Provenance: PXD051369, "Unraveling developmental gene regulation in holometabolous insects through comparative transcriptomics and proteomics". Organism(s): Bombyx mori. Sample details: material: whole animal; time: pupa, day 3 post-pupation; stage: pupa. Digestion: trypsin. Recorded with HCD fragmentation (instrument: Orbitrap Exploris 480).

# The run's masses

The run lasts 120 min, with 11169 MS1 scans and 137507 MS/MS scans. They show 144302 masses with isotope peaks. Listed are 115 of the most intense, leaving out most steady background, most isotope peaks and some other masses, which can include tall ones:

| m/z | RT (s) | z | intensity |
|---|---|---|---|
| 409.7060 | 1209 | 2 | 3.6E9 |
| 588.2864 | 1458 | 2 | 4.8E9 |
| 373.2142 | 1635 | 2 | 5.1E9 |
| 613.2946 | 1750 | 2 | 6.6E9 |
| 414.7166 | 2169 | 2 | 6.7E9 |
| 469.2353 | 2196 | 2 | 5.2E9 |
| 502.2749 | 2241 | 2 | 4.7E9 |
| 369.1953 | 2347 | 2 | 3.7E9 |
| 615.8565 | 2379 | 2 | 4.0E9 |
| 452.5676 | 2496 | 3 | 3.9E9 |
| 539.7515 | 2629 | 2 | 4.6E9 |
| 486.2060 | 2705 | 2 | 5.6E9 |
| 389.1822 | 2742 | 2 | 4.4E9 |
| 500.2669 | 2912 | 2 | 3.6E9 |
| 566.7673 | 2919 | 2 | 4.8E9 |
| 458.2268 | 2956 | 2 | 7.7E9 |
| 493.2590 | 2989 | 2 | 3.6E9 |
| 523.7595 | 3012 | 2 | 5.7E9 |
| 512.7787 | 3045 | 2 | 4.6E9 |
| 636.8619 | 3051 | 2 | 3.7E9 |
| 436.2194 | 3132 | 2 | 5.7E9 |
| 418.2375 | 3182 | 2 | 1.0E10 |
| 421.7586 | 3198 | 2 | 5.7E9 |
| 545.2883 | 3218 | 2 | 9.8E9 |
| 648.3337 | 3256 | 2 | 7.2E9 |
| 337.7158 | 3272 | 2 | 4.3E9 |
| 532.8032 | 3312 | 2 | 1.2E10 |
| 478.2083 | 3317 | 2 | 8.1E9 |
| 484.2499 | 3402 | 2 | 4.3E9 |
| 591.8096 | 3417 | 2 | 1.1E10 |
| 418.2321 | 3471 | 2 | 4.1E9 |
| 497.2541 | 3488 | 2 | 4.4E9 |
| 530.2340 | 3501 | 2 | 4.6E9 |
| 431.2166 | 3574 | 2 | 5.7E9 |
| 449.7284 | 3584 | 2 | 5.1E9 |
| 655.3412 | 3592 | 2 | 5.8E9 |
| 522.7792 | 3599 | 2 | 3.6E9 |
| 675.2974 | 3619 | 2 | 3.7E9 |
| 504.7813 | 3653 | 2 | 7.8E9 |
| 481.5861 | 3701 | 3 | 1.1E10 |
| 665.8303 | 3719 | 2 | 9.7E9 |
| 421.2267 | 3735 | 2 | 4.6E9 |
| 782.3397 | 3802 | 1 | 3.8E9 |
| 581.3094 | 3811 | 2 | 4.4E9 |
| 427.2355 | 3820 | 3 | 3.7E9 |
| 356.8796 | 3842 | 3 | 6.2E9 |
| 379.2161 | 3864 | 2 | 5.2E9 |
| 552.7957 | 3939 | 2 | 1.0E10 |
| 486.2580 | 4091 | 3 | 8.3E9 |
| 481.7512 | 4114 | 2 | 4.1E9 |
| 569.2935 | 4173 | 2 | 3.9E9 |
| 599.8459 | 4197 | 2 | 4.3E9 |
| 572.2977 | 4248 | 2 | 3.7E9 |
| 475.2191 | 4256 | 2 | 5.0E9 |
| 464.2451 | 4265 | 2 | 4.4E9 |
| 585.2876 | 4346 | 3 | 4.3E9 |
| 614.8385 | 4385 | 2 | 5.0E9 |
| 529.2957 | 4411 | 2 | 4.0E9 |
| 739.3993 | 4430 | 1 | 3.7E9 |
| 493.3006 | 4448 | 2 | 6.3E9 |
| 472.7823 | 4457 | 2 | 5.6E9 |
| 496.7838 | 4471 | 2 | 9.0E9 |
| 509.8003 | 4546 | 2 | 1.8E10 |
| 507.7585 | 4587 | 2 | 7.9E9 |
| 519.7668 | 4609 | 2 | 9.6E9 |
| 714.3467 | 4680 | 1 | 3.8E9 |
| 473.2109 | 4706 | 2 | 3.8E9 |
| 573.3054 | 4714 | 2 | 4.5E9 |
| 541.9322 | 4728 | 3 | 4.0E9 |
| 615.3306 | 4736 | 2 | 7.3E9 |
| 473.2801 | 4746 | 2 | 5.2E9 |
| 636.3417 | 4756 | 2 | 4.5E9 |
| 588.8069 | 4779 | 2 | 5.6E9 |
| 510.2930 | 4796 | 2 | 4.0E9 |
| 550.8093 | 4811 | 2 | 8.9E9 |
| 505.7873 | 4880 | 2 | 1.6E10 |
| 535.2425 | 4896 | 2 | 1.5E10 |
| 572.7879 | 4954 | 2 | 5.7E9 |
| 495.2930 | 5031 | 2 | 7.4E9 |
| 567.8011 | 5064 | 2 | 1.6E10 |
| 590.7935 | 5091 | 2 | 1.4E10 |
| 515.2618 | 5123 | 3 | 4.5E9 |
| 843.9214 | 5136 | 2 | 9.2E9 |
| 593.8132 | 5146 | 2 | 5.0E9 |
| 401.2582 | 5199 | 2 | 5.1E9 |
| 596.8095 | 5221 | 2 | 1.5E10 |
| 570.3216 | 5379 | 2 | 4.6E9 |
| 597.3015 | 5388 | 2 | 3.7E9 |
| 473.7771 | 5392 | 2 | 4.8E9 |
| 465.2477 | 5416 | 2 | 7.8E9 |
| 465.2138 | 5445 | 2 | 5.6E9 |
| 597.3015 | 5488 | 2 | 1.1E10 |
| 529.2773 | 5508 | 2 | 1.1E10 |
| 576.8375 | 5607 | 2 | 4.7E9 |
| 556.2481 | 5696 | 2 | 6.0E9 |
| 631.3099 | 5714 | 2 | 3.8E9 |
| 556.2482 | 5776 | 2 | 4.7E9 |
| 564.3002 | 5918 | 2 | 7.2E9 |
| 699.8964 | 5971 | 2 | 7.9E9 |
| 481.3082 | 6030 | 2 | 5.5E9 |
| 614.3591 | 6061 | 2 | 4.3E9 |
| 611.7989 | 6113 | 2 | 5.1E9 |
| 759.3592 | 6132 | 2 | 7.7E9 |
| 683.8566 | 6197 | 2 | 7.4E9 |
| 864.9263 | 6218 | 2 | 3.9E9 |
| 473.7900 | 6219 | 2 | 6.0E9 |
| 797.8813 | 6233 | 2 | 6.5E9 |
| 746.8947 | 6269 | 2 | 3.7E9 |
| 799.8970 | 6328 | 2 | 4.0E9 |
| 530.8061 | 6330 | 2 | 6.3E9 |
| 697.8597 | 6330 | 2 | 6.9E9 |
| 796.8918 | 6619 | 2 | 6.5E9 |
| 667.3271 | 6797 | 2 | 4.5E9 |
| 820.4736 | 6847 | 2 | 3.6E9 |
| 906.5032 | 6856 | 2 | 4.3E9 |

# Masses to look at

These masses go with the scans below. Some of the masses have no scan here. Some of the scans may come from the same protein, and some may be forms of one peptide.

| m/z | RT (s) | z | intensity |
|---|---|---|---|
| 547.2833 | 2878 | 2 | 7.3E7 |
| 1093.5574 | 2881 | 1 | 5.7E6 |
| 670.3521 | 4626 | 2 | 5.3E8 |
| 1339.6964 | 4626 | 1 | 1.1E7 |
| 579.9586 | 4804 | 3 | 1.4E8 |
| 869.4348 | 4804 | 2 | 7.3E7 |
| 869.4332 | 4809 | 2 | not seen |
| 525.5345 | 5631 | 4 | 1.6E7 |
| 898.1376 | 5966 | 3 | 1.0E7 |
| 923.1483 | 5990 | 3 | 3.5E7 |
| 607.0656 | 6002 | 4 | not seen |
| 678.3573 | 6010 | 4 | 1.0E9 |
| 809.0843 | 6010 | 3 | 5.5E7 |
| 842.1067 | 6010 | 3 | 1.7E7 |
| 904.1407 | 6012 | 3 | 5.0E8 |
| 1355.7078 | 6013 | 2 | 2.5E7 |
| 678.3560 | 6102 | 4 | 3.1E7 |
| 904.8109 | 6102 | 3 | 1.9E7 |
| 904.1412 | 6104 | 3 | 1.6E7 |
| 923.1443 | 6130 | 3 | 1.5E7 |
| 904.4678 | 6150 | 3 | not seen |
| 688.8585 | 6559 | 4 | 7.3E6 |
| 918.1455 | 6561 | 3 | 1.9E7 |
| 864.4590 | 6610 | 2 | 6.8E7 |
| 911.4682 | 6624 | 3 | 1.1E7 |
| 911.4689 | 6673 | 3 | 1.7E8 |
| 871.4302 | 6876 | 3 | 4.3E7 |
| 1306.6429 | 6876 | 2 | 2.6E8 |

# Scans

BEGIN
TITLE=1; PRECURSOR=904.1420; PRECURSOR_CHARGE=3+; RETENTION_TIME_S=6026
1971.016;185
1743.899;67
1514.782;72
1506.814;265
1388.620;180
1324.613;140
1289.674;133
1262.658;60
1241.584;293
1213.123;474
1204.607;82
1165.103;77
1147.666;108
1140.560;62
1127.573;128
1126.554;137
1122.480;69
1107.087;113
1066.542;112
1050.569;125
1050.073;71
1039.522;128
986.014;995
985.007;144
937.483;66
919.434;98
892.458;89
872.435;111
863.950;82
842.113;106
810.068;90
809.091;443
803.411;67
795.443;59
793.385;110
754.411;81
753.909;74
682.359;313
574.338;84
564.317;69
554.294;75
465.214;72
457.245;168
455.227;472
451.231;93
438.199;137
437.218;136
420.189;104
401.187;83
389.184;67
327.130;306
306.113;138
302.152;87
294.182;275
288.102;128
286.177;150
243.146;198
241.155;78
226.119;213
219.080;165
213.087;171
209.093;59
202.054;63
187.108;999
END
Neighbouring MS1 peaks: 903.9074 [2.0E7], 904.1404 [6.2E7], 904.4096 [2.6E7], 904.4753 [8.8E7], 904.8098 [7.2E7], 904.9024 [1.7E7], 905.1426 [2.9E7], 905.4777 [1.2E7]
Fragment ions: b2 (187.108) | y16 2+ (986.014) | y20 2+ (1213.123) | int(PDNK) (455.227) | y5 (682.359) | int(PDN) (327.130) | y2 (294.182) | y12 (1506.814) | int(PQ) (226.119) | int(NK) (243.146) | y16 (1971.016) | int(PD) (213.087) | y3 (457.245) | b3 (286.177) | y17 2+ isotope (1050.569) | y18 2+ (1107.087) | y9 (1147.666) | y21 3+ (842.113) | int(PFG) (302.152) | y9 2+ (574.338) | y14 2+ (863.950) | b11 (1204.607) | y12 2+ isotope (754.411) | y12 2+ (753.909) | int(PFGY) (465.214) | y17 2+ (1050.073) | int(PQY) (389.184) | y15 2+ (937.483) | y21 2+ (1262.658) | y6 (795.443)
Candidates:
  SVVPDNKPFGYPFDRPVLPQYFK 99%
Source protein: Arylphorin (100862800, G9I6Y1)
Likely interfering peptide: AM[Oxidation]SIM[Oxidation]NSFVNDIFER, 2+, precursor 903.41. Ions: b2 (219.080) | b3 (306.113) | y3 (451.231) | y4 (564.317) | y6 (793.385) | y7 (892.458) | y8 (1039.522) | y9 (1126.554)

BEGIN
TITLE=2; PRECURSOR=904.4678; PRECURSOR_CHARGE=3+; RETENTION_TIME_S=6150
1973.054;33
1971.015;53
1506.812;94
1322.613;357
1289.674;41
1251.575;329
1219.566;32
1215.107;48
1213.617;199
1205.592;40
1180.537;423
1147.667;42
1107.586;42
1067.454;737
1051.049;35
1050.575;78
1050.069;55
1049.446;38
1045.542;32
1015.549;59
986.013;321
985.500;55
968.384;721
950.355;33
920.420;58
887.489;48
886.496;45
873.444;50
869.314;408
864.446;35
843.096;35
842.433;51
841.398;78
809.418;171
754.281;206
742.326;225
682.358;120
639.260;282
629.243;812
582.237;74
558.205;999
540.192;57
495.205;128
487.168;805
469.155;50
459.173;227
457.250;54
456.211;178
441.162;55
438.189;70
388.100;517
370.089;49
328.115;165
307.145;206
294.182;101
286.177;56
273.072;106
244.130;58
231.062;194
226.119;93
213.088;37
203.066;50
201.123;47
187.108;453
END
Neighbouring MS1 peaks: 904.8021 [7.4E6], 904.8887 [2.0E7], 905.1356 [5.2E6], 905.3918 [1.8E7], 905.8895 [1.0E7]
Relative to scan 1, the neutral mass is about 0.98 Da heavier. Recurring here: that scan's y2, y3, y5, y9, y12, y16, y16 2+ and y17 2+. Moved by the same mass, divided by the ion's charge: scan 1's b11 to 1205.592, y18 2+ to 1107.586, y20 2+ to 1213.617, y21 3+ to 842.433.
Fragment ions: b2 (187.108) | y16 2+ (986.013) | y20 2+ (1213.617) | y20 3+ (809.418) | y5 (682.358) | y2 (294.182) | y12 (1506.812) | y17 2+ isotope (1050.575) | b3 (286.177) | b9 (985.500) | y17 2+ (1050.069) | y3 (457.250) | y16 (1971.015) | y21 3+ (842.433) | y18 2+ (1107.586) | y9 (1147.667) | b11 (1205.592)
Candidates:
  SVVPDN[Deamidated]KPFGYPFDRPVLPQYFK 90%
Source protein: Arylphorin (100862800, G9I6Y1)

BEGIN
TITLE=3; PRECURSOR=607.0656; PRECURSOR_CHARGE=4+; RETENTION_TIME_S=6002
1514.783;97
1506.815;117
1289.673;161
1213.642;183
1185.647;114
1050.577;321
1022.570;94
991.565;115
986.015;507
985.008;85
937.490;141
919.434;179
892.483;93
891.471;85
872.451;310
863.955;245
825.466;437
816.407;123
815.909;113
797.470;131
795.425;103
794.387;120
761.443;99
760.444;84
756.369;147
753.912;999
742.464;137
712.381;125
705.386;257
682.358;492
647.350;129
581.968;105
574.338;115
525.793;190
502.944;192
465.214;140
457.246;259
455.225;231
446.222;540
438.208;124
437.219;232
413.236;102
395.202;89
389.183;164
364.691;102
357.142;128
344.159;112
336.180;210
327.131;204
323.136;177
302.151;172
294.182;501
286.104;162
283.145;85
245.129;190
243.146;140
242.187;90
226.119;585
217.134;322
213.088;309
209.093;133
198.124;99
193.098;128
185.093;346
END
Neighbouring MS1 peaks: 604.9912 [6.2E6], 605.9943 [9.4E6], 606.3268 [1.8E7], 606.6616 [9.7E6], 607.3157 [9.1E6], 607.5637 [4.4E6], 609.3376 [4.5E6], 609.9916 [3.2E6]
Against scan 1, the neutral mass is about 285.17 Da lighter. The peaks in common include that scan's y3, y5, y9 2+, y12, y12 2+, y14 2+, y15 2+ and y16 2+. Shifted by that mass: that scan's b11 to 919.434 (b8 here).
Fragment ions: y12 2+ (753.912) | int(PQ) (226.119) | y16 2+ (986.015) | y2 (294.182) | y5 (682.358) | a2 (185.093) | int(PF-CO) (217.134) | b15 2+ (872.451) | b2 (213.088) | y3 (457.246) | y11 2+ (705.386) | y14 2+ (863.955) | b4-H2O (437.219) | b4 (455.225) | b3 (327.131) | y12 3+ (502.944) | int(PF) (245.129) | b8 (919.434) | int(PFG) (302.151) | int(PQY) (389.183) | b7 (756.369) | y15 2+ (937.490) | int(PFGY) (465.214) | int(NK) (243.146) | int(PFDRPV) (712.381) | b14 2+ isotope (816.407) | y12 (1506.815) | y9 2+ (574.338) | y8 (991.565) | b14 2+ (815.909) | b15 3+ (581.968) | int(PQ-CO) (198.124) | b17 2+ (985.008)
Candidates:
  PDNKPFGYPFDRPVLPQYFK 99%
Source protein: Arylphorin (100862800, G9I6Y1)

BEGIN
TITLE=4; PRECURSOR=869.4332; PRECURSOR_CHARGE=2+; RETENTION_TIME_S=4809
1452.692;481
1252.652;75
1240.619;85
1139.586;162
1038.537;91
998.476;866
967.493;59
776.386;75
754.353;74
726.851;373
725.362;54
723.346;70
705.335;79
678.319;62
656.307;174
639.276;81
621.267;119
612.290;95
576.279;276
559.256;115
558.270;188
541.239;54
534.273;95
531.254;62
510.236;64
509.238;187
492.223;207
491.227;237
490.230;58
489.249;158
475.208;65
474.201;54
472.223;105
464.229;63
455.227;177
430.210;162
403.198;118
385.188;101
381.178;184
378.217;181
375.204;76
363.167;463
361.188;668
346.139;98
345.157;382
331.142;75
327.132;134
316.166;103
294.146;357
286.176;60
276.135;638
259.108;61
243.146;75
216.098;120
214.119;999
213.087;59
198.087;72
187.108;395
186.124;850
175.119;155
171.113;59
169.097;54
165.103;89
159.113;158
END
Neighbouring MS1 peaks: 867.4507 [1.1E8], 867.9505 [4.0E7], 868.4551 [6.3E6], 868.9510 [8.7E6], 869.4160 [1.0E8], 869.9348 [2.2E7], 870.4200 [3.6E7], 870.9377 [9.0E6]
Relative to scan 1, the neutral mass is about 972.55 Da lighter. Shared peaks include that scan's b2 and b3. Moved by the same mass, divided by the ion's charge: scan 1's y9 to 175.119 (y1 here), y12 to 534.273 (y4 here), y16 to 998.476 (y8 here), y20 2+ to 726.851 (y12 2+ here), y21 2+ to 776.386 (y13 2+ here).
Fragment ions: y8 (998.476) | y12 (1452.692) | b2 (187.108) | y12 2+ (726.851) | y8-NH3 2+ (491.227) | int(PDNK) (455.227) | a2 (159.113) | y1 (175.119) | int(PDN) (327.132) | y4 (534.273) | y10 (1240.619) | y13 2+ (776.386) | y6 (754.353) | y11 2+ (678.319) | b3 (286.176) | b9-NH3 (967.493) | b2-H2O (169.097)
Candidates:
  SVVPDNKPFGYPFDR 99%
Source protein: Arylphorin (100862800, G9I6Y1)

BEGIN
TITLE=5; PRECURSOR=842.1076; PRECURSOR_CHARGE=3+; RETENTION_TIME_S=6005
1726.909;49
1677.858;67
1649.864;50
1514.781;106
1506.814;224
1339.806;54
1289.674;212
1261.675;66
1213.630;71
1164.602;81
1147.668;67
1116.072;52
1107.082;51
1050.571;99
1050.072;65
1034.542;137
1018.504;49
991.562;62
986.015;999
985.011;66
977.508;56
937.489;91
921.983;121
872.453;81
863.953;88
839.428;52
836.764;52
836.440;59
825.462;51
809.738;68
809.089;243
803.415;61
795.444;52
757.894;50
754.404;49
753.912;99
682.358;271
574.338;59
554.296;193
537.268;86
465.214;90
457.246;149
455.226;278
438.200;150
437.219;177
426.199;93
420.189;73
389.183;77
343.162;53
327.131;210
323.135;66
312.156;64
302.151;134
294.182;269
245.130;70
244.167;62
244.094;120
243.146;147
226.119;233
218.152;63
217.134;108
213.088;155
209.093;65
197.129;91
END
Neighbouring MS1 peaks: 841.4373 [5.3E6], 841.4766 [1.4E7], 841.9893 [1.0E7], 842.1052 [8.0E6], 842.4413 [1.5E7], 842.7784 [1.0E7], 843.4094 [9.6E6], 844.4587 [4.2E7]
Relative to scan 3, this peptide measures about 99.07 Da heavier. Recurring here: that scan's y5, y8, y9 2+, y12, y12 2+, y14 2+, y15 2+ and y16 2+. Moved by the same mass, divided by the ion's charge: that scan's b2 to 312.156 (b3 here), b3 to 426.199 (b4 here), b4 to 554.296 (b5 here), b8 to 1018.504 (b9 here), b15 2+ to 921.983 (b16 2+ here).
Fragment ions: y16 2+ (986.015) | int(PDNK) (455.226) | y5 (682.358) | y2 (294.182) | y20 3+ (809.089) | int(PQ) (226.119) | y12 (1506.814) | int(PDN) (327.131) | b5 (554.296) | int(PD) (213.088) | y3 (457.246) | int(NK) (243.146) | b18 2+ (1034.542) | int(PFG) (302.151) | b16 2+ (921.983) | int(PF-CO) (217.134) | y17 2+ isotope (1050.571) | y12 2+ (753.912) | b4 (426.199) | b2 (197.129) | y15 2+ (937.489) | int(PFGY) (465.214) | y14 2+ (863.953) | b5-NH3 (537.268) | y19 2+ (1164.602) | int(PQY) (389.183) | int(PF) (245.130) | y9 (1147.668) | y17 2+ (1050.072) | b3 (312.156) | y8 (991.562) | y9 2+ (574.338) | p-NH3 3+ (836.440) | y16-NH3 2+ (977.508) | y6 (795.444) | b19 2+ (1116.072) | y18 2+ (1107.082) | y14 (1726.909) | b9 (1018.504)
Candidates:
  VPDNKPFGYPFDRPVLPQYFK 99%
Source protein: Arylphorin (100862800, G9I6Y1)

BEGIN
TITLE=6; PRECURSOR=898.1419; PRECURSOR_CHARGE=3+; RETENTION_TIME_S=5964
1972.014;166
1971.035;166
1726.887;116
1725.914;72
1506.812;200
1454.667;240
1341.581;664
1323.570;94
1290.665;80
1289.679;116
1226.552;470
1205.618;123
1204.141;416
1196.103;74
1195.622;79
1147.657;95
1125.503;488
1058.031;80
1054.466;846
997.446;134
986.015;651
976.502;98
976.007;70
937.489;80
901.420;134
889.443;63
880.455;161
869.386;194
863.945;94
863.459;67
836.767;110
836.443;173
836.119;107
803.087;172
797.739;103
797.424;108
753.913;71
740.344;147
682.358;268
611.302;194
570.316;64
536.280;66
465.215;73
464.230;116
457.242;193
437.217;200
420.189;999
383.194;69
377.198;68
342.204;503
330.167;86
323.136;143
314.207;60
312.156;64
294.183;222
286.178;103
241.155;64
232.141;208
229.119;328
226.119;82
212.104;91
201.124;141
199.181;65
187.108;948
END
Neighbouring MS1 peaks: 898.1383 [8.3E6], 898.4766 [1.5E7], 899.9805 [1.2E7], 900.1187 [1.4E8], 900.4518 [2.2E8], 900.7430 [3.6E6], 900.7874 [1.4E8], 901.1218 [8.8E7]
Fragment ions: b2 (187.108) | y16 2+ (986.015) | y5 (682.358) | y2 (294.183) | int(PD[Dehydrated]NK) (437.217) | y12 (1506.812) | y3 (457.242) | y20 3+ (803.087) | y16 (1971.035) | y14 (1726.887) | b3 (286.178) | y9 (1147.657) | y14 2+ (863.945) | y15 2+ (937.489) | int(PFGY) (465.215) | y12 2+ (753.913)
Candidates:
  SVVPD[Dehydrated]NKPFGYPFDRPVLPQYFK 30%
Source protein: Arylphorin (100862800, G9I6Y1), if the peptide is right

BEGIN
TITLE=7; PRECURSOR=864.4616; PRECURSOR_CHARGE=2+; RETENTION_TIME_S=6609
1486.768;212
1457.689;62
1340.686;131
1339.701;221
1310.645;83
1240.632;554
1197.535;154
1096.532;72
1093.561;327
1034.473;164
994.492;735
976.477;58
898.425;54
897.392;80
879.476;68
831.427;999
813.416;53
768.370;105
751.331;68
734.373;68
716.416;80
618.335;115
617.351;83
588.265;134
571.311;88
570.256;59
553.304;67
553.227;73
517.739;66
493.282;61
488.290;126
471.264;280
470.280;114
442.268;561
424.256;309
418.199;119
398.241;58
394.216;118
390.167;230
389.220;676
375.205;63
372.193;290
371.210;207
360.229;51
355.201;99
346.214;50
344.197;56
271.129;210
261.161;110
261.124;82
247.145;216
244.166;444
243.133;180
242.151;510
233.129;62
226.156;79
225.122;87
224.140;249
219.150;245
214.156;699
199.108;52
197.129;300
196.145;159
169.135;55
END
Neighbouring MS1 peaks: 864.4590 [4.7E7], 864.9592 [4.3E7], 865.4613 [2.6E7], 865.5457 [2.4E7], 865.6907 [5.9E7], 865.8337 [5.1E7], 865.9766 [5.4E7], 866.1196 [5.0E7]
Fragment ions: y7 (831.427) | y8 (994.492) | a2 (214.156) | b3 (389.220) | y4 (442.268) | y10 (1240.632) | b2 (242.151) | y2 (244.166) | y9 (1093.561) | y4-H2O (424.256) | b3-NH3 (372.193) | b4-NH3 (471.264) | b2-H2O (224.140) | int(FV-CO) (219.150) | int(PYE) (390.167) | y11 (1339.701) | int(FV) (247.145) | y12 (1486.768) | b3-H2O (371.210) | int(PYEPT) (588.265) | b4 (488.290) | int(FVF) (394.216) | b5-NH3 (618.335) | b4-H2O (470.280) | int(LF) (261.161) | y5 (571.311) | b2-NH3 (225.122) | b5-H2O (617.351) | int(YP) (261.124) | b6-H2O (716.416) | y2-H2O (226.156) | b7-H2O (879.476) | y6 (734.373) | y5-H2O (553.304) | int(YP-CO) (233.129) | int(FVFV) (493.282) | y8-H2O (976.477) | y7-H2O (813.416) | int(PT) (199.108) | int(LFV) (360.229) | int(VFV) (346.214)
Candidates:
  QLFVFVYPYEPTPK 99%
Source protein: Arylphorin (100862800, G9I6Y1)

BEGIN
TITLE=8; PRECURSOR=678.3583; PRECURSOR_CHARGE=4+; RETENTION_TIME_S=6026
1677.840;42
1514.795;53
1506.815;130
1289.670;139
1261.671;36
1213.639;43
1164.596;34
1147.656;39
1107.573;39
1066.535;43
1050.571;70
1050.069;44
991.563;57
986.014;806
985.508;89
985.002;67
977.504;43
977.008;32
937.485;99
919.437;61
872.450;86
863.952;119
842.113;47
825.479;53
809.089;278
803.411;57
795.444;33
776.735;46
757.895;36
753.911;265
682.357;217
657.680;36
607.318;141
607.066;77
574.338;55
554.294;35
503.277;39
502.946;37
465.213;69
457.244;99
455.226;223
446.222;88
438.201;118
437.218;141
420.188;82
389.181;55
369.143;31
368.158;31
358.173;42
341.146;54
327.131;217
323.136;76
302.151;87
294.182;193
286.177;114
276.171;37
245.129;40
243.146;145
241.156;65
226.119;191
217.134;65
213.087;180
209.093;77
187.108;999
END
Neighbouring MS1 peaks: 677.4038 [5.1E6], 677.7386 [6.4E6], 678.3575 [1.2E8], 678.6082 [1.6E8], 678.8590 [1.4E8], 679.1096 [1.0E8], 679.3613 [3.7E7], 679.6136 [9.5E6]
Same neutral mass as scan 1, in a different charge state and at about the same time. The peaks in common include that scan's y9 2+, y12, y12 2+, y14 2+, y15 2+, y16 2+, y17 2+ and y21 3+.
Fragment ions: b2 (187.108) | y16 2+ (986.014) | y20 3+ (809.089) | y12 2+ (753.911) | int(PDNK) (455.226) | int(PDN) (327.131) | y5 (682.357) | y2 (294.182) | int(PQ) (226.119) | int(PD) (213.087) | int(NK) (243.146) | y20 4+ isotope (607.318) | y12 (1506.815) | y14 2+ (863.952) | b3 (286.177) | y15 2+ (937.485) | y3 (457.244) | int(PFG) (302.151) | y20 4+ (607.066) | y17 2+ isotope (1050.571) | int(PFGY) (465.213) | int(PF-CO) (217.134) | y8 (991.563) | y9 2+ (574.338) | int(PQY) (389.181) | y21 3+ (842.113) | y19 3+ (776.735) | y17 2+ (1050.069) | y16-NH3 2+ (977.504) | int(DNK) (358.173) | int(PF) (245.129) | y9 (1147.656) | y12 3+ isotope (503.277) | y2-H2O (276.171) | y12 3+ (502.946) | y16 3+ (657.680) | y19 2+ (1164.596) | y6 (795.444) | y16-H2O 2+ (977.008)
Candidates:
  SVVPDNKPFGYPFDRPVLPQYFK 99%
Source protein: Arylphorin (100862800, G9I6Y1)

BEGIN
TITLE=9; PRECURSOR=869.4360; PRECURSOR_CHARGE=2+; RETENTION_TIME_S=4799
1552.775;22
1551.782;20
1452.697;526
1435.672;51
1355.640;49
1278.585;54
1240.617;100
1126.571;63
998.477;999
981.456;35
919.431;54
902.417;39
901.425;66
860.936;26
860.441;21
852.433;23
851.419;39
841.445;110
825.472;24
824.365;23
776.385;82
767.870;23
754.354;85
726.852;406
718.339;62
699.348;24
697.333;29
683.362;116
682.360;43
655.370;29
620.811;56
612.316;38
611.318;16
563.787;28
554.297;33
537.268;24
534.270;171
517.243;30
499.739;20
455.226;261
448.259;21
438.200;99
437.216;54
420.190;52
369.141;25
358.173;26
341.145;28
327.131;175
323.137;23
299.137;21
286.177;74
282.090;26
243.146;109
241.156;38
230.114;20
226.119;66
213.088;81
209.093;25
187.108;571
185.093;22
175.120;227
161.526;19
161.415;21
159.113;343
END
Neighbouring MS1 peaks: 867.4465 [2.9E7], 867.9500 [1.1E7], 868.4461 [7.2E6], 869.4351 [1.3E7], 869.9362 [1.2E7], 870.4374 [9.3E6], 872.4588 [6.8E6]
The same precursor as scan 4 and at about the same time. Recurring here: scan 4's y1, y4, y6, y8, y10, y12, y12 2+ and y13 2+.
Fragment ions: y8 (998.477) | b2 (187.108) | y12 (1452.697) | y12 2+ (726.852) | a2 (159.113) | int(PDNK) (455.226) | y1 (175.120) | int(PDN) (327.131) | y4 (534.270) | int(NK) (243.146) | y10 (1240.617) | y6 (754.354) | y13 2+ (776.385) | int(PD) (213.088) | b3 (286.177) | y7 (901.425) | y9 (1126.571) | y12-NH3 2+ (718.339) | y10 2+ (620.811) | y3 (437.216) | y3-NH3 (420.190) | y12-NH3 (1435.672) | y11 (1355.640) | y8-NH3 (981.456) | y4-NH3 (517.243) | y5 (697.333) | y9 2+ (563.787) | int(DNK) (358.173) | int(PDNKPF) (699.348) | y13-NH3 2+ (767.870) | int(PD-CO) (185.093) | y8 2+ (499.739)
Candidates:
  SVVPDNKPFGYPFDR 99%
Source protein: Arylphorin (100862800, G9I6Y1)

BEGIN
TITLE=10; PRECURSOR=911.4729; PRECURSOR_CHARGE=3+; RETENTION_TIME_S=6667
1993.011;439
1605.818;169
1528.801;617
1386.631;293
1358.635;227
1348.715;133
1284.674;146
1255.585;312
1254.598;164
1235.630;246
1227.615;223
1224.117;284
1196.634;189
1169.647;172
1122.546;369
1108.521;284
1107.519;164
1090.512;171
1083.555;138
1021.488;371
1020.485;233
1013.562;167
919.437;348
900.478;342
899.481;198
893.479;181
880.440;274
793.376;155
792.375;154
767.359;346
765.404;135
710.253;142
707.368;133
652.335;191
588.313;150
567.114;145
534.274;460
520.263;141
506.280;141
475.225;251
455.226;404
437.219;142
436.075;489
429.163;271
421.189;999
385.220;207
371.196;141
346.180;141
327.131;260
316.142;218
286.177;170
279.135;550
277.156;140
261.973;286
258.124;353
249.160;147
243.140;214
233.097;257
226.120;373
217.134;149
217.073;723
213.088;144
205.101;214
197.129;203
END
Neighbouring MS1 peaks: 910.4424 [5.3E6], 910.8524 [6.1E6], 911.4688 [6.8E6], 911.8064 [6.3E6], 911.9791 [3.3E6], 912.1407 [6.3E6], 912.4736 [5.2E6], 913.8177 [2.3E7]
Fragment ions: y12 (1528.801) | y16 (1993.011) | y20 2+ (1224.117) | b3 (286.177) | b14 2+ (793.376) | y10 (1284.674) | y2-NH3 (277.156) | y11-H2O 2+ (707.368)
Candidates:
  SVVPDNKPFGYPFDRPVLPQYFK with a sodium ion in place of a proton (+21.982 Da) (unlocalised) 30%
Source protein: Arylphorin (100862800, G9I6Y1), if the peptide is right

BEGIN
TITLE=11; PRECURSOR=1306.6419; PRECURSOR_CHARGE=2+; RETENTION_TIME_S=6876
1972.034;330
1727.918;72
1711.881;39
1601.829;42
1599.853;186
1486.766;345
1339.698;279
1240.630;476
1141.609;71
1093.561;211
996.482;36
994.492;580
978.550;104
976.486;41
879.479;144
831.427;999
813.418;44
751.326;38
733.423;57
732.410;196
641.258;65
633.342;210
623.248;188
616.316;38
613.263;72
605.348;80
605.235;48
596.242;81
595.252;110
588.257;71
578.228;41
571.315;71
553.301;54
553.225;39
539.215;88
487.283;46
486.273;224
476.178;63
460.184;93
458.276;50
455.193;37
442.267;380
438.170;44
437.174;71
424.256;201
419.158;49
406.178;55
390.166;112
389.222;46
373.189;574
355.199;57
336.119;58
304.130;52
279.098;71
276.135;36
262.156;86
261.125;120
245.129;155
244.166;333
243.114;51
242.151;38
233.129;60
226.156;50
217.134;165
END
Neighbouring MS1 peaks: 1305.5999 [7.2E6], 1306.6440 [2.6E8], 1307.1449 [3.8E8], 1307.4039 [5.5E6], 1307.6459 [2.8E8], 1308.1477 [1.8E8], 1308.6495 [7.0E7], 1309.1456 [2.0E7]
Compared with scan 7, the neutral mass is about 884.36 Da heavier. The peaks in common include scan 7's y4, y5, y7, y8, y9, y10, y11 and y12.
Fragment ions: y7 (831.427) | y8 (994.492) | int(PFQ) (373.189) | y10 (1240.630) | y4 (442.267) | y12 (1486.766) | y2 (244.166) | y16 (1972.034) | y11 (1339.698) | int(PFQL) (486.273) | y9 (1093.561) | int(PFQLF) (633.342) | y4-H2O (424.256) | int(PFQLFV) (732.410) | b6-H2O (623.248) | y13 (1599.853) | int(FP-CO) (217.134) | int(FP) (245.129) | int(YP) (261.125) | int(PYE) (390.166) | y14 (1727.918) | a6 (613.263) | int(YD) (279.098) | y5 (571.315) | b6 (641.258) | b5-H2O (476.178) | int(YP-CO) (233.129) | int(YDG) (336.119) | y5-H2O (553.301) | b3-H2O (304.130) | y2-H2O (226.156) | b4-H2O (419.158) | int(FQL) (389.222) | y7-H2O (813.418) | y8-H2O (976.486) | int(QL) (242.151) | int(FQ) (276.135)
Candidates:
  GTYDGFPFQLFVFVYPYEPTPK 99%
Source protein: Arylphorin (100862800, G9I6Y1)

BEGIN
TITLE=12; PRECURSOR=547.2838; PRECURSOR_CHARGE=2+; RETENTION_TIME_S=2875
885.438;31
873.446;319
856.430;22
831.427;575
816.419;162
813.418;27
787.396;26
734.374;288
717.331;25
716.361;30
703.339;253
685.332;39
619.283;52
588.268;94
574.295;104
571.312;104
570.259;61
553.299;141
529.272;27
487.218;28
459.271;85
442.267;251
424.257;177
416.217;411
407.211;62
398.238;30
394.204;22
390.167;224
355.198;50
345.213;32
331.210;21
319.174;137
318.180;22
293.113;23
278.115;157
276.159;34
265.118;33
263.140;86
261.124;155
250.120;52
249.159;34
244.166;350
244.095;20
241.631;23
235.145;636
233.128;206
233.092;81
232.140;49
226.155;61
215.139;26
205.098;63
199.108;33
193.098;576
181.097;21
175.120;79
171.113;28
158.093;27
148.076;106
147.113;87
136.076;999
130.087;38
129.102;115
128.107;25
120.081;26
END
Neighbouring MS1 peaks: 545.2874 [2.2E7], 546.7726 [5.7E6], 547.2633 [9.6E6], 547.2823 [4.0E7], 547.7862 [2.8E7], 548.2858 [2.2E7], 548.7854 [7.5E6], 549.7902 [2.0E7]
Relative to scan 7, this peptide measures about 634.36 Da lighter. Shared peaks include scan 7's y2, y4, y5, y6 and y7.
Fragment ions: imm Y (136.076) | a2 (235.145) | y7 (831.427) | y7 2+ (416.217) | y2 (244.166) | y6 (734.374) | y4 (442.267) | int(PYE) (390.167) | int(YP-CO) (233.128) | y4-H2O (424.257) | int(YP) (261.124) | y5-H2O (553.299) | y1-H2O (129.102) | y5 (571.312) | int(PYEPT) (588.268) | y1 (147.113) | b2 (263.140) | y7-H2O 2+ (407.211) | y2-H2O (226.155) | y1-NH3 (130.087) | int(YE-CO) (265.118) | int(PT) (199.108) | y3 (345.213) | y6-H2O (716.361) | int(PT-CO) (171.113) | int(PYEP) (487.218) | y7-H2O (813.418) | int(YE) (293.113) | int(PT-H2O) (181.097)
Candidates:
  VYPYEPTPK 99%
Source protein: Arylphorin (100862800, G9I6Y1)

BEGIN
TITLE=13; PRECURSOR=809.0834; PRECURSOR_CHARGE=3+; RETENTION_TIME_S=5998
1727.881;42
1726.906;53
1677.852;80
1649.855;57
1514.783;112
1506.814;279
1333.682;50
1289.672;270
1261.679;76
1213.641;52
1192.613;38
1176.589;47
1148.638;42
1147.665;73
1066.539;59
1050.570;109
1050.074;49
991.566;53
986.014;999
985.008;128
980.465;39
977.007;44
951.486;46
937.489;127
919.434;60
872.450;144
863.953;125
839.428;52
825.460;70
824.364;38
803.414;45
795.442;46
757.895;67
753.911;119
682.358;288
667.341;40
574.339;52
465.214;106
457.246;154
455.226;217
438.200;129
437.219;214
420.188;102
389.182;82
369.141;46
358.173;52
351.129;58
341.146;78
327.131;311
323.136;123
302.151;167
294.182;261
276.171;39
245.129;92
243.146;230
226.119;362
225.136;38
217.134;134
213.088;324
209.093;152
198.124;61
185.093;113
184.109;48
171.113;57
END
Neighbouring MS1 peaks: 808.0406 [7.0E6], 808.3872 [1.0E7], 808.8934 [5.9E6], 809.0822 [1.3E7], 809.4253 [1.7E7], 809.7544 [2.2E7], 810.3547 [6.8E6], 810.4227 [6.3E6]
Same neutral mass as scan 3, in a different charge state and at about the same time. The peaks in common include that scan's y5, y8, y9 2+, y12, y12 2+, y14 2+, y15 2+ and y16 2+.
Fragment ions: y16 2+ (986.014) | int(PQ) (226.119) | b2 (213.088) | b3 (327.131) | y5 (682.358) | y12 (1506.814) | y2 (294.182) | int(NK) (243.146) | b4 (455.226) | b4-H2O (437.219) | int(PFG) (302.151) | y3 (457.246) | b15 2+ (872.450) | int(PF-CO) (217.134) | b4-NH3 (438.200) | b17 2+ (985.008) | y15 2+ (937.489) | y14 2+ (863.953) | y12 2+ (753.911) | a2 (185.093) | int(PFGY) (465.214) | int(PF) (245.129) | int(PQY) (389.182) | y9 (1147.665) | int(PQ-CO) (198.124) | b8 (919.434) | b18 2+ (1066.539) | y8 (991.566) | y14 (1726.906) | int(DNK) (358.173) | y9 2+ (574.339) | y6 (795.442) | p-NH3 3+ (803.414) | y16-H2O 2+ (977.007) | y2-H2O (276.171)
Candidates:
  PDNKPFGYPFDRPVLPQYFK 99%
Source protein: Arylphorin (100862800, G9I6Y1)

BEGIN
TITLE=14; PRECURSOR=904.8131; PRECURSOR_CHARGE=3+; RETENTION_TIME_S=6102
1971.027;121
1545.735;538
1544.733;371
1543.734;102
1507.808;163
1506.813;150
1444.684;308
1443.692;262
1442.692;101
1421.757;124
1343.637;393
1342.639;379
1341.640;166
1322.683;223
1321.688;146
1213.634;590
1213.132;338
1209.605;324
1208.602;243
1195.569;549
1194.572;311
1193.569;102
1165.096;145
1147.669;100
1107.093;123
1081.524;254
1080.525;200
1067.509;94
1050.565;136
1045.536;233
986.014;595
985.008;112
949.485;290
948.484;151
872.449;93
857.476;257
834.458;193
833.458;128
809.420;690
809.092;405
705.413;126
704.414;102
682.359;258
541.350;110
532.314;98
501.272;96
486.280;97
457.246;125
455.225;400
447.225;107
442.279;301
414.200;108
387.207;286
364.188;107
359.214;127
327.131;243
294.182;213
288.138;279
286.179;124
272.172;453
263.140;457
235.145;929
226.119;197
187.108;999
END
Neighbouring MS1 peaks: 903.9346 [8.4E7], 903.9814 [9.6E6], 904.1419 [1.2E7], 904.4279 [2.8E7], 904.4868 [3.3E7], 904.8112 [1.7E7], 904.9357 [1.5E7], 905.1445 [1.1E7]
Fragment ions: b2 (187.108) | y20 3+ isotope (809.420) | y16 2+ (986.014) | y20 2+ isotope (1213.634) | b14-H2O (1545.735) | y20 3+ (809.092) | int(PDNK) (455.225) | y20 2+ (1213.132) | b17-H2O 2+ (949.485) | y5 (682.359) | int(PDN) (327.131) | y2 (294.182) | y12 isotope (1507.808) | y12 (1506.813) | y3 (457.246) | b3 (286.179) | y18 2+ (1107.093) | y16 (1971.027) | y9 (1147.669)
Candidates:
  SVVPDNKPFGYPFDRPVLPQYFK via the M+2 peak 85%
Source protein: Arylphorin (100862800, G9I6Y1)

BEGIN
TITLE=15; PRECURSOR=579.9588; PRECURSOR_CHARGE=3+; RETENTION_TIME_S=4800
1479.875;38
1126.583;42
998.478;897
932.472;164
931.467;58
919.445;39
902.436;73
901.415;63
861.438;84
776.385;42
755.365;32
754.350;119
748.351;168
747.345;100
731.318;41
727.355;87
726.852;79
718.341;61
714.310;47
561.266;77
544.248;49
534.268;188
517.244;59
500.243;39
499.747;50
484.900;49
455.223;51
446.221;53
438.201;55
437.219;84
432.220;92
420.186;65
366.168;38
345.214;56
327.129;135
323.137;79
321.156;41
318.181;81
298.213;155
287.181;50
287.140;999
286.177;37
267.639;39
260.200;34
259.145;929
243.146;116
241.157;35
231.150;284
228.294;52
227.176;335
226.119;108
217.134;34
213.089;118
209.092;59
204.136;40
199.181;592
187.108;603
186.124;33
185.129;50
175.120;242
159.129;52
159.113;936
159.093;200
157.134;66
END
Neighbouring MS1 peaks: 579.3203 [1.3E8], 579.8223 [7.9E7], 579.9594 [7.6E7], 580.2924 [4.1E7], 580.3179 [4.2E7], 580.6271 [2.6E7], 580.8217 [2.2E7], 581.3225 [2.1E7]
Same neutral mass as scan 4, in a different charge state and at about the same time. Shared peaks include scan 4's b2, b3, y1, y4, y6, y8, y12 2+ and y13 2+.
Fragment ions: a2 (159.113) | y8 (998.478) | b2 (187.108) | y1 (175.120) | y4 (534.268) | int(PDN) (327.129) | y6 (754.350) | y12 2+ isotope (727.355) | y3 (437.219) | y12 2+ (726.852) | y3-NH3 (420.186) | y7 (901.415) | y12-NH3 2+ (718.341) | y4-NH3 (517.244) | int(PDNK) (455.223) | y8 2+ (499.747) | y12 3+ (484.900) | y13 2+ (776.385) | y9 (1126.583) | y4 2+ (267.639) | b3 (286.177)
Candidates:
  SVVPDNKPFGYPFDR 99%
Source protein: Arylphorin (100862800, G9I6Y1)

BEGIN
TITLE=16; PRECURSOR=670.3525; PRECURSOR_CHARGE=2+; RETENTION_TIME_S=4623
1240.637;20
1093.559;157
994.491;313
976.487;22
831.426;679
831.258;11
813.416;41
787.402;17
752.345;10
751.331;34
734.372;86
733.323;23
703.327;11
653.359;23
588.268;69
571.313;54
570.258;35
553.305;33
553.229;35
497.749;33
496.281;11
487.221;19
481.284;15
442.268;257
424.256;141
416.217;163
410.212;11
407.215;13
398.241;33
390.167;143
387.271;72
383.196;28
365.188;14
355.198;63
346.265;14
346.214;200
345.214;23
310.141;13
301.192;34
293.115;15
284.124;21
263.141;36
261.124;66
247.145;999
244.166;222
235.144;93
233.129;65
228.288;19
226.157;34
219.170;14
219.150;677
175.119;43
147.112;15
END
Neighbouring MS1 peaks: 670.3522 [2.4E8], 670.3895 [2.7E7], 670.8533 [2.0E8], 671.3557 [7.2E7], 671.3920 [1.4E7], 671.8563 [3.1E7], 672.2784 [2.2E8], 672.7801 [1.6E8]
Relative to scan 12, this peptide measures about 246.14 Da heavier. Recurring here: that scan's y1, y2, y3, y4, y5, y6, y7 and y7 2+.
Fragment ions: b2 (247.145) | y7 (831.426) | a2 (219.150) | y8 (994.491) | y4 (442.268) | y2 (244.166) | b3 (346.214) | y7 2+ (416.217) | y9 (1093.559) | int(PYE) (390.167) | y4-H2O (424.256) | int(VY-CO) (235.144) | y6 (734.372) | int(PYEPT) (588.268) | int(YP) (261.124) | int(YP-CO) (233.129) | y5 (571.313) | y7-H2O (813.416) | int(VY) (263.141) | int(YPYE) (553.229) | y2-H2O (226.157) | y8 2+ (497.749) | y3 (345.214) | y8-H2O (976.487) | y10 (1240.637) | int(PYEP) (487.221) | int(YE) (293.115) | y1 (147.112) | y7-H2O 2+ (407.215)
Candidates:
  VFVYPYEPTPK 99%
Source protein: Arylphorin (100862800, G9I6Y1)

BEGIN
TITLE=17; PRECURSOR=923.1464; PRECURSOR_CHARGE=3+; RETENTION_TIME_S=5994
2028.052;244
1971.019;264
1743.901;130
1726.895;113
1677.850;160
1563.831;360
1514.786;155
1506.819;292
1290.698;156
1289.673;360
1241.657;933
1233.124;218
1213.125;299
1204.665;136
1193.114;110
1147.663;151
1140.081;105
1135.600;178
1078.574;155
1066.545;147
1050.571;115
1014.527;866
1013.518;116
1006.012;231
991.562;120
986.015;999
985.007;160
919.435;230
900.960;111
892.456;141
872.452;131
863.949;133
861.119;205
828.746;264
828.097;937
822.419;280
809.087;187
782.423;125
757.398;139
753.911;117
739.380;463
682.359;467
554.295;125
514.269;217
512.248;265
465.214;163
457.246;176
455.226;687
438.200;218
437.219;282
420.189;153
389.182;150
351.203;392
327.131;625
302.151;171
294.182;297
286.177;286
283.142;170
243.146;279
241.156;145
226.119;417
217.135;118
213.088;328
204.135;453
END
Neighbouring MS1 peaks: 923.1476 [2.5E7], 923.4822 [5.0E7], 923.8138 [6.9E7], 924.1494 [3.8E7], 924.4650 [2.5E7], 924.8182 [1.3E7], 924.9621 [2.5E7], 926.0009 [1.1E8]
Fragment ions: y16 2+ (986.015) | y20 3+ (828.097) | int(PDN) (327.131) | y5 (682.359) | y2 (294.182) | y12 (1506.819) | b3 (286.177) | int(PDNK[Carbamidomethyl]) (512.248) | y16 (1971.019) | y20-NH3 2+ (1233.124) | y21 3+ (861.119) | y18 2+ (1135.600) | y3 (457.246) | int(PFG) (302.151) | int(PFGY) (465.214) | y17 2+ (1078.574) | y9 (1147.663) | int(PQY) (389.182) | y14 2+ (863.949) | y8 (991.562) | y12 2+ (753.911) | y14 (1726.895) | y19 2+ (1193.114)
Candidates:
  SVVPDNK[Carbamidomethyl]PFGYPFDRPVLPQYFK 50%
  SVVPDNKPFGYPFD[Carbamidomethyl]RPVLPQYFK 15%
  SVVPDNKPFGYPFDRPVLPQYFK[Carbamidomethyl] 5%
The peaks do not settle the modification site.
Source protein: Arylphorin (100862800, G9I6Y1), if the peptide is right

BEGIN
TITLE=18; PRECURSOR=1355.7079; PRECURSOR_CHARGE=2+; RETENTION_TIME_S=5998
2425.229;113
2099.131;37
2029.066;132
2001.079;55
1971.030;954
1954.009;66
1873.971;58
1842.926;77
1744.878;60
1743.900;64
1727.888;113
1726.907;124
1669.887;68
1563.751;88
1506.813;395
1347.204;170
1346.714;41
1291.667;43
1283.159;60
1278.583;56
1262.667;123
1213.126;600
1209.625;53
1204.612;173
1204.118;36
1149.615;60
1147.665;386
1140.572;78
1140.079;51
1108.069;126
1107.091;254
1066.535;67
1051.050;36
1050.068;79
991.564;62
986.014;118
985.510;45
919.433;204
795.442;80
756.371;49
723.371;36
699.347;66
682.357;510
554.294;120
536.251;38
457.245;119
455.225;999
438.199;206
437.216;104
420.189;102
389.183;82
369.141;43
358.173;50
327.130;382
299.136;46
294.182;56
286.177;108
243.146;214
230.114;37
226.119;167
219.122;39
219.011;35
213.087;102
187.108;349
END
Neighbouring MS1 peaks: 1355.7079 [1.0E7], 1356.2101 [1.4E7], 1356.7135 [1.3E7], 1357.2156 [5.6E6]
Same neutral mass as scan 8, at another charge and at about the same time. Shared peaks include that scan's y3, y5, y6, y8, y9, y12, y16 2+ and y17 2+.
Fragment ions: int(PDNK) (455.225) | y16 (1971.030) | y20 2+ (1213.126) | y5 (682.357) | y12 (1506.813) | y9 (1147.665) | int(PDN) (327.130) | b2 (187.108) | y18 2+ (1107.091) | int(NK) (243.146) | b11 (1204.612) | p-NH3 2+ (1347.204) | int(PQ) (226.119) | b18 (2029.066) | y14 (1726.907) | y3 (457.245) | y16 2+ (986.014) | y20 (2425.229) | b3 (286.177) | int(PD) (213.087) | b14 (1563.751) | int(PQY) (389.183) | y6 (795.442) | y17 2+ (1050.068) | y13 (1669.887) | int(PDNKPF) (699.347) | y16-NH3 (1954.009) | y8 (991.564) | y15 (1873.971) | y2 (294.182) | int(DNK) (358.173) | p-H2O 2+ (1346.714) | int(PQYF) (536.251) | y17 (2099.131) | b7-NH3 (723.371) | y20-H2O 2+ (1204.118)
Candidates:
  SVVPDNKPFGYPFDRPVLPQYFK 99%
Source protein: Arylphorin (100862800, G9I6Y1)

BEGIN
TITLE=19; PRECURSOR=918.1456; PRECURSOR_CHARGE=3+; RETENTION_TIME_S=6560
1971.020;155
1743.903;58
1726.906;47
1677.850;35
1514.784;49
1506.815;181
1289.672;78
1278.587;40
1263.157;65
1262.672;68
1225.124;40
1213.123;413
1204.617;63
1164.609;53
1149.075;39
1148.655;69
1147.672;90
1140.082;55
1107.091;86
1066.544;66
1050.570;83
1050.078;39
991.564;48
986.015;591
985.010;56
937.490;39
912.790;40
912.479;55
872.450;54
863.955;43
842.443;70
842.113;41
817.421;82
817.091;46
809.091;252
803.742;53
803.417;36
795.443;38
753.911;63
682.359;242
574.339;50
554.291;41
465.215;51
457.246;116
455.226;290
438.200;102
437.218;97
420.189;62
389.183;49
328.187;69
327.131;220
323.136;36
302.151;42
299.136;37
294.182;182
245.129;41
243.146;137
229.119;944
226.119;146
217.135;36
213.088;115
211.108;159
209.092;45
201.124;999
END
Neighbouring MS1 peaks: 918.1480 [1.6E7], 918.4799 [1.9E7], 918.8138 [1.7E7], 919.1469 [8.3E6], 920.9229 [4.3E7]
Against scan 1, this peptide measures about 42.01 Da heavier. Shared peaks include scan 1's y12 2+, y14 2+, y15 2+, y16, y16 2+, y18 2+, y20 2+ and y21 3+. Shifted by that mass: that scan's b2 to 229.119, b3 to 328.187.
Fragment ions: a2 (201.124) | b2 (229.119) | y16 2+ (986.015) | y20 2+ (1213.123) | int(PDNK) (455.226) | y20 3+ (809.091) | y5 (682.359) | int(PDN) (327.131) | y2 (294.182) | y12 (1506.815) | b2-H2O (211.108) | y16 (1971.020) | int(PQ) (226.119) | int(NK) (243.146) | y3 (457.246) | int(PD) (213.088) | y9 (1147.672) | y18 2+ (1107.091) | y21 3+ isotope (842.443) | b3 (328.187) | y12 2+ (753.911) | y20-NH3 2+ (1204.617) | b20-NH3 2+ (1140.082) | y19 2+ (1164.609) | int(PFGY) (465.215) | y9 2+ (574.339) | int(PQY) (389.183) | y8 (991.564) | y14 (1726.906) | y14 2+ (863.955) | int(PFG) (302.151) | y21 3+ (842.113) | int(PF) (245.129) | y15 2+ (937.490) | y6 (795.443) | int(PF-CO) (217.135)
Candidates:
  [Acetyl]-SVVPDNKPFGYPFDRPVLPQYFK 85%
Source protein: Arylphorin (100862800, G9I6Y1)

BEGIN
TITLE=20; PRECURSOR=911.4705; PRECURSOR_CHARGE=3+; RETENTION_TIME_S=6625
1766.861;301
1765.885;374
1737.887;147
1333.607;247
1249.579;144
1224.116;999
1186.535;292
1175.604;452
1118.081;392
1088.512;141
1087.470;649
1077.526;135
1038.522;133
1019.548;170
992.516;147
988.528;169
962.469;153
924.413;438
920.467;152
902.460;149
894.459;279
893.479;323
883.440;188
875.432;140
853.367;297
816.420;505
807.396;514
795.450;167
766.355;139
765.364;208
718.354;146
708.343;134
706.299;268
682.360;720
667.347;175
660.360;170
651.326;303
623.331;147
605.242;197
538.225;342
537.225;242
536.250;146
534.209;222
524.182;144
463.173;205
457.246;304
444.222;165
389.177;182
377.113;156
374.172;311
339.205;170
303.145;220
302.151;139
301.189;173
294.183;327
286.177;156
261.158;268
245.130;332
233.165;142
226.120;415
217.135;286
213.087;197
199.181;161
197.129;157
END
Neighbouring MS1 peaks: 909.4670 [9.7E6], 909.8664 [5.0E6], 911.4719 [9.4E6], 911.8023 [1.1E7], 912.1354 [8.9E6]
Fragment ions: none made
Candidates: no confident match

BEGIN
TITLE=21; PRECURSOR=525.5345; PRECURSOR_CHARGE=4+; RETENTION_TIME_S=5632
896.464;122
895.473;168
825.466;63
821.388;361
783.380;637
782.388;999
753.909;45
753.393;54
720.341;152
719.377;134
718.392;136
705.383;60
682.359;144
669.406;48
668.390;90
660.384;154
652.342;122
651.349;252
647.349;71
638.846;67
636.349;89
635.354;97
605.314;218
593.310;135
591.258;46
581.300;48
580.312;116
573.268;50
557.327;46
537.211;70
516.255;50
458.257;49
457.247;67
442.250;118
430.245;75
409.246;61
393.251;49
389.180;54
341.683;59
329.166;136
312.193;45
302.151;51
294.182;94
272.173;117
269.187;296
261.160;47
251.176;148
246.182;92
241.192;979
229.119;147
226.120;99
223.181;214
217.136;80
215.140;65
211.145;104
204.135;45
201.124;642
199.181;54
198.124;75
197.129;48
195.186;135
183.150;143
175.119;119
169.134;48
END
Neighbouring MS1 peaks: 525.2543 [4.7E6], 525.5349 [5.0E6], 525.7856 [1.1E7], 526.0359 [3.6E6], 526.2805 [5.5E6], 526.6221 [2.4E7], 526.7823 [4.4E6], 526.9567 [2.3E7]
Against scan 13, the neutral mass is about 326.12 Da lighter. Shared peaks include that scan's y2, y3, y5 and y12 2+. Shifted by that mass: scan 13's b8 to 593.310 (b5 here).
Fragment ions: y5 (682.359) | b5 (593.310) | y2 (294.182) | b4 (430.245) | y3 (457.247) | y11 2+ (705.383) | y5 2+ (341.683) | y12 2+ (753.909)
Candidates:
  KPFGYPFDRPVLPQYFK 85%
Source protein: Arylphorin (100862800, G9I6Y1)

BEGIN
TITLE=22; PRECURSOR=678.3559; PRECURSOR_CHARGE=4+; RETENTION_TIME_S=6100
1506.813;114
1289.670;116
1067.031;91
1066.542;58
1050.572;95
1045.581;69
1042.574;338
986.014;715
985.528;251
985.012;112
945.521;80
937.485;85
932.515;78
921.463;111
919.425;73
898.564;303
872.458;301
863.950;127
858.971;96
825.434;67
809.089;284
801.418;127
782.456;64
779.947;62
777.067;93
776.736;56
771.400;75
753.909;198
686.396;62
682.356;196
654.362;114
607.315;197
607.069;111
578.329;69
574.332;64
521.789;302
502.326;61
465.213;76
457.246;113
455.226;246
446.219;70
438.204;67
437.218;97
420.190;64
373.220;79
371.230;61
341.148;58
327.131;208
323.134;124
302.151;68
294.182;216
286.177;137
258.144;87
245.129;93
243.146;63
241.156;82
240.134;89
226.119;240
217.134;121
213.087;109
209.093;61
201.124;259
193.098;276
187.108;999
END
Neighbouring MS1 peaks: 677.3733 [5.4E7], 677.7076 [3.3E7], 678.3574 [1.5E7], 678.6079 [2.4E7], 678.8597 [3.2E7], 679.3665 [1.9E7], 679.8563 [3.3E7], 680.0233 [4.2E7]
The same neutral mass as scan 18, in a different charge state, but 2 min later. The peaks in common include that scan's b2, b3, y2, y3, y5, y12 and y16 2+.
Fragment ions: b2 (187.108) | y16 2+ (986.014) | y20 3+ (809.089) | int(PDNK) (455.226) | y2 (294.182) | int(PDN) (327.131) | y12 2+ (753.909) | y20 4+ isotope (607.315) | y5 (682.356) | b3 (286.177) | y14 2+ (863.950) | y12 (1506.813) | y3 (457.246) | y20 4+ (607.069) | y19 3+ isotope (777.067) | y15 2+ (937.485) | int(PFGY) (465.213) | int(PFG) (302.151) | y9 2+ (574.332) | y19 3+ (776.736)
Candidates:
  SVVPDNKPFGYPFDRPVLPQYFK 99%
Source protein: Arylphorin (100862800, G9I6Y1)

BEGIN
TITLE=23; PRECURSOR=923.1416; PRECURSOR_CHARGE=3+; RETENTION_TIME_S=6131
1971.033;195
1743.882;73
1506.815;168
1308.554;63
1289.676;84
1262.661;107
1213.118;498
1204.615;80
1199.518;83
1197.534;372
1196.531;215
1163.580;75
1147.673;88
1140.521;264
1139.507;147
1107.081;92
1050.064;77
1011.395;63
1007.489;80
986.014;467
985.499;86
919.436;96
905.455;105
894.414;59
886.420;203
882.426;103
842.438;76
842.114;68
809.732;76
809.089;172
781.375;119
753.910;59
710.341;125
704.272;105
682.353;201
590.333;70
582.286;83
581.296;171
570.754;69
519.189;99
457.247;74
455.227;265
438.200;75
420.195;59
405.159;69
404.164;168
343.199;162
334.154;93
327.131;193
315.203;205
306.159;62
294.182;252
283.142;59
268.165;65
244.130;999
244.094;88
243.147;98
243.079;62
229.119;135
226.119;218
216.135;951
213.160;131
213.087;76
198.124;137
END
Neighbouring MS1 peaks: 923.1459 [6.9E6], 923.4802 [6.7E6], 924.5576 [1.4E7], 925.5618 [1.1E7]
Fragment ions: b2 (244.130) | a2 (216.135) | y20 2+ (1213.118) | y16 2+ (986.014) | int(PDNK) (455.227) | y2 (294.182) | b2-H2O (226.119) | a3 (315.203) | y5 (682.353) | y16 (1971.033) | int(PDN) (327.131) | y20 3+ (809.089) | y12 (1506.815) | b3 (343.199) | int(VL) (213.160) | y21 2+ (1262.661) | int(NK) (243.147) | y18 2+ (1107.081) | y9 (1147.673) | y20-NH3 2+ (1204.615) | y17 2+ (1050.064) | int(PD) (213.087) | y3 (457.247) | y21 3+ (842.114) | y12 2+ (753.910)
Candidates:
  [Carbamidomethyl]-SVVPDNKPFGYPFDRPVLPQYFK 40%
Source protein: Arylphorin (100862800, G9I6Y1), if the peptide is right

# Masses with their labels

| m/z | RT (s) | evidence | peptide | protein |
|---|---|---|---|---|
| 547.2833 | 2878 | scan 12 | VYPYEPTPK | Arylphorin (G9I6Y1) |
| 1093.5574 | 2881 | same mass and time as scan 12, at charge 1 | VYPYEPTPK | Arylphorin (G9I6Y1) |
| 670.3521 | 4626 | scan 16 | VFVYPYEPTPK | Arylphorin (G9I6Y1) |
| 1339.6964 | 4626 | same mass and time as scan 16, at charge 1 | VFVYPYEPTPK | Arylphorin (G9I6Y1) |
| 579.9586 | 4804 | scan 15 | SVVPDNKPFGYPFDR | Arylphorin (G9I6Y1) |
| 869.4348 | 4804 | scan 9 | SVVPDNKPFGYPFDR | Arylphorin (G9I6Y1) |
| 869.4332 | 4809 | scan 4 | SVVPDNKPFGYPFDR | Arylphorin (G9I6Y1) |
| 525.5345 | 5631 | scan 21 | KPFGYPFDRPVLPQYFK | Arylphorin (G9I6Y1) |
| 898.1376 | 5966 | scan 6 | SVVPD[Dehydrated]NKPFGYPFDRPVLPQYFK (only a guess) | Arylphorin (G9I6Y1), if the peptide is right |
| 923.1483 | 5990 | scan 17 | SVVPDNK[Carbamidomethyl]PFGYPFDRPVLPQYFK (only a guess) | Arylphorin (G9I6Y1), if the peptide is right |
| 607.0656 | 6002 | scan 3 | PDNKPFGYPFDRPVLPQYFK | Arylphorin (G9I6Y1) |
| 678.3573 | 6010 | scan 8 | SVVPDNKPFGYPFDRPVLPQYFK | Arylphorin (G9I6Y1) |
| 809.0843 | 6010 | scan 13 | PDNKPFGYPFDRPVLPQYFK | Arylphorin (G9I6Y1) |
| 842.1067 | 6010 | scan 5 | VPDNKPFGYPFDRPVLPQYFK | Arylphorin (G9I6Y1) |
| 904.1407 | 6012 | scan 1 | SVVPDNKPFGYPFDRPVLPQYFK | Arylphorin (G9I6Y1) |
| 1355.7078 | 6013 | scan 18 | SVVPDNKPFGYPFDRPVLPQYFK | Arylphorin (G9I6Y1) |
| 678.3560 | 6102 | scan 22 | SVVPDNKPFGYPFDRPVLPQYFK | Arylphorin (G9I6Y1) |
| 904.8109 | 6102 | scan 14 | SVVPDNKPFGYPFDRPVLPQYFK via the M+2 peak | Arylphorin (G9I6Y1) |
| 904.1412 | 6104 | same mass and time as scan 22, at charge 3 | SVVPDNKPFGYPFDRPVLPQYFK | Arylphorin (G9I6Y1) |
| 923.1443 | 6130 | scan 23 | [Carbamidomethyl]-SVVPDNKPFGYPFDRPVLPQYFK (only a guess) | Arylphorin (G9I6Y1), if the peptide is right |
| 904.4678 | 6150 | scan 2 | SVVPDN[Deamidated]KPFGYPFDRPVLPQYFK | Arylphorin (G9I6Y1) |
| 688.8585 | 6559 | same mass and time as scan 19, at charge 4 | [Acetyl]-SVVPDNKPFGYPFDRPVLPQYFK | Arylphorin (G9I6Y1) |
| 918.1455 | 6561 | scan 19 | [Acetyl]-SVVPDNKPFGYPFDRPVLPQYFK | Arylphorin (G9I6Y1) |
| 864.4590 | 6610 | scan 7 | QLFVFVYPYEPTPK | Arylphorin (G9I6Y1) |
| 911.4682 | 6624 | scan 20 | unknown | - |
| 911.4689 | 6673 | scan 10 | SVVPDNKPFGYPFDRPVLPQYFK with a sodium ion in place of a proton (+21.982 Da); the site is not settled (only a guess) | Arylphorin (G9I6Y1), if the peptide is right |
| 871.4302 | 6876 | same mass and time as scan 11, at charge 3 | GTYDGFPFQLFVFVYPYEPTPK | Arylphorin (G9I6Y1) |
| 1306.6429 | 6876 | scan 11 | GTYDGFPFQLFVFVYPYEPTPK | Arylphorin (G9I6Y1) |

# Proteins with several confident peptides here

- Scans 1, 2, 3, 4, 5, 7, 8, 9, 11, 12, 13, 14, 15, 16, 18, 19, 21 and 22: 9 peptides of Arylphorin (100862800, G9I6Y1). These scans cover residues 612-633 and 640-662 of its 696 residues. Scans 6, 10, 17 and 23 may belong here too.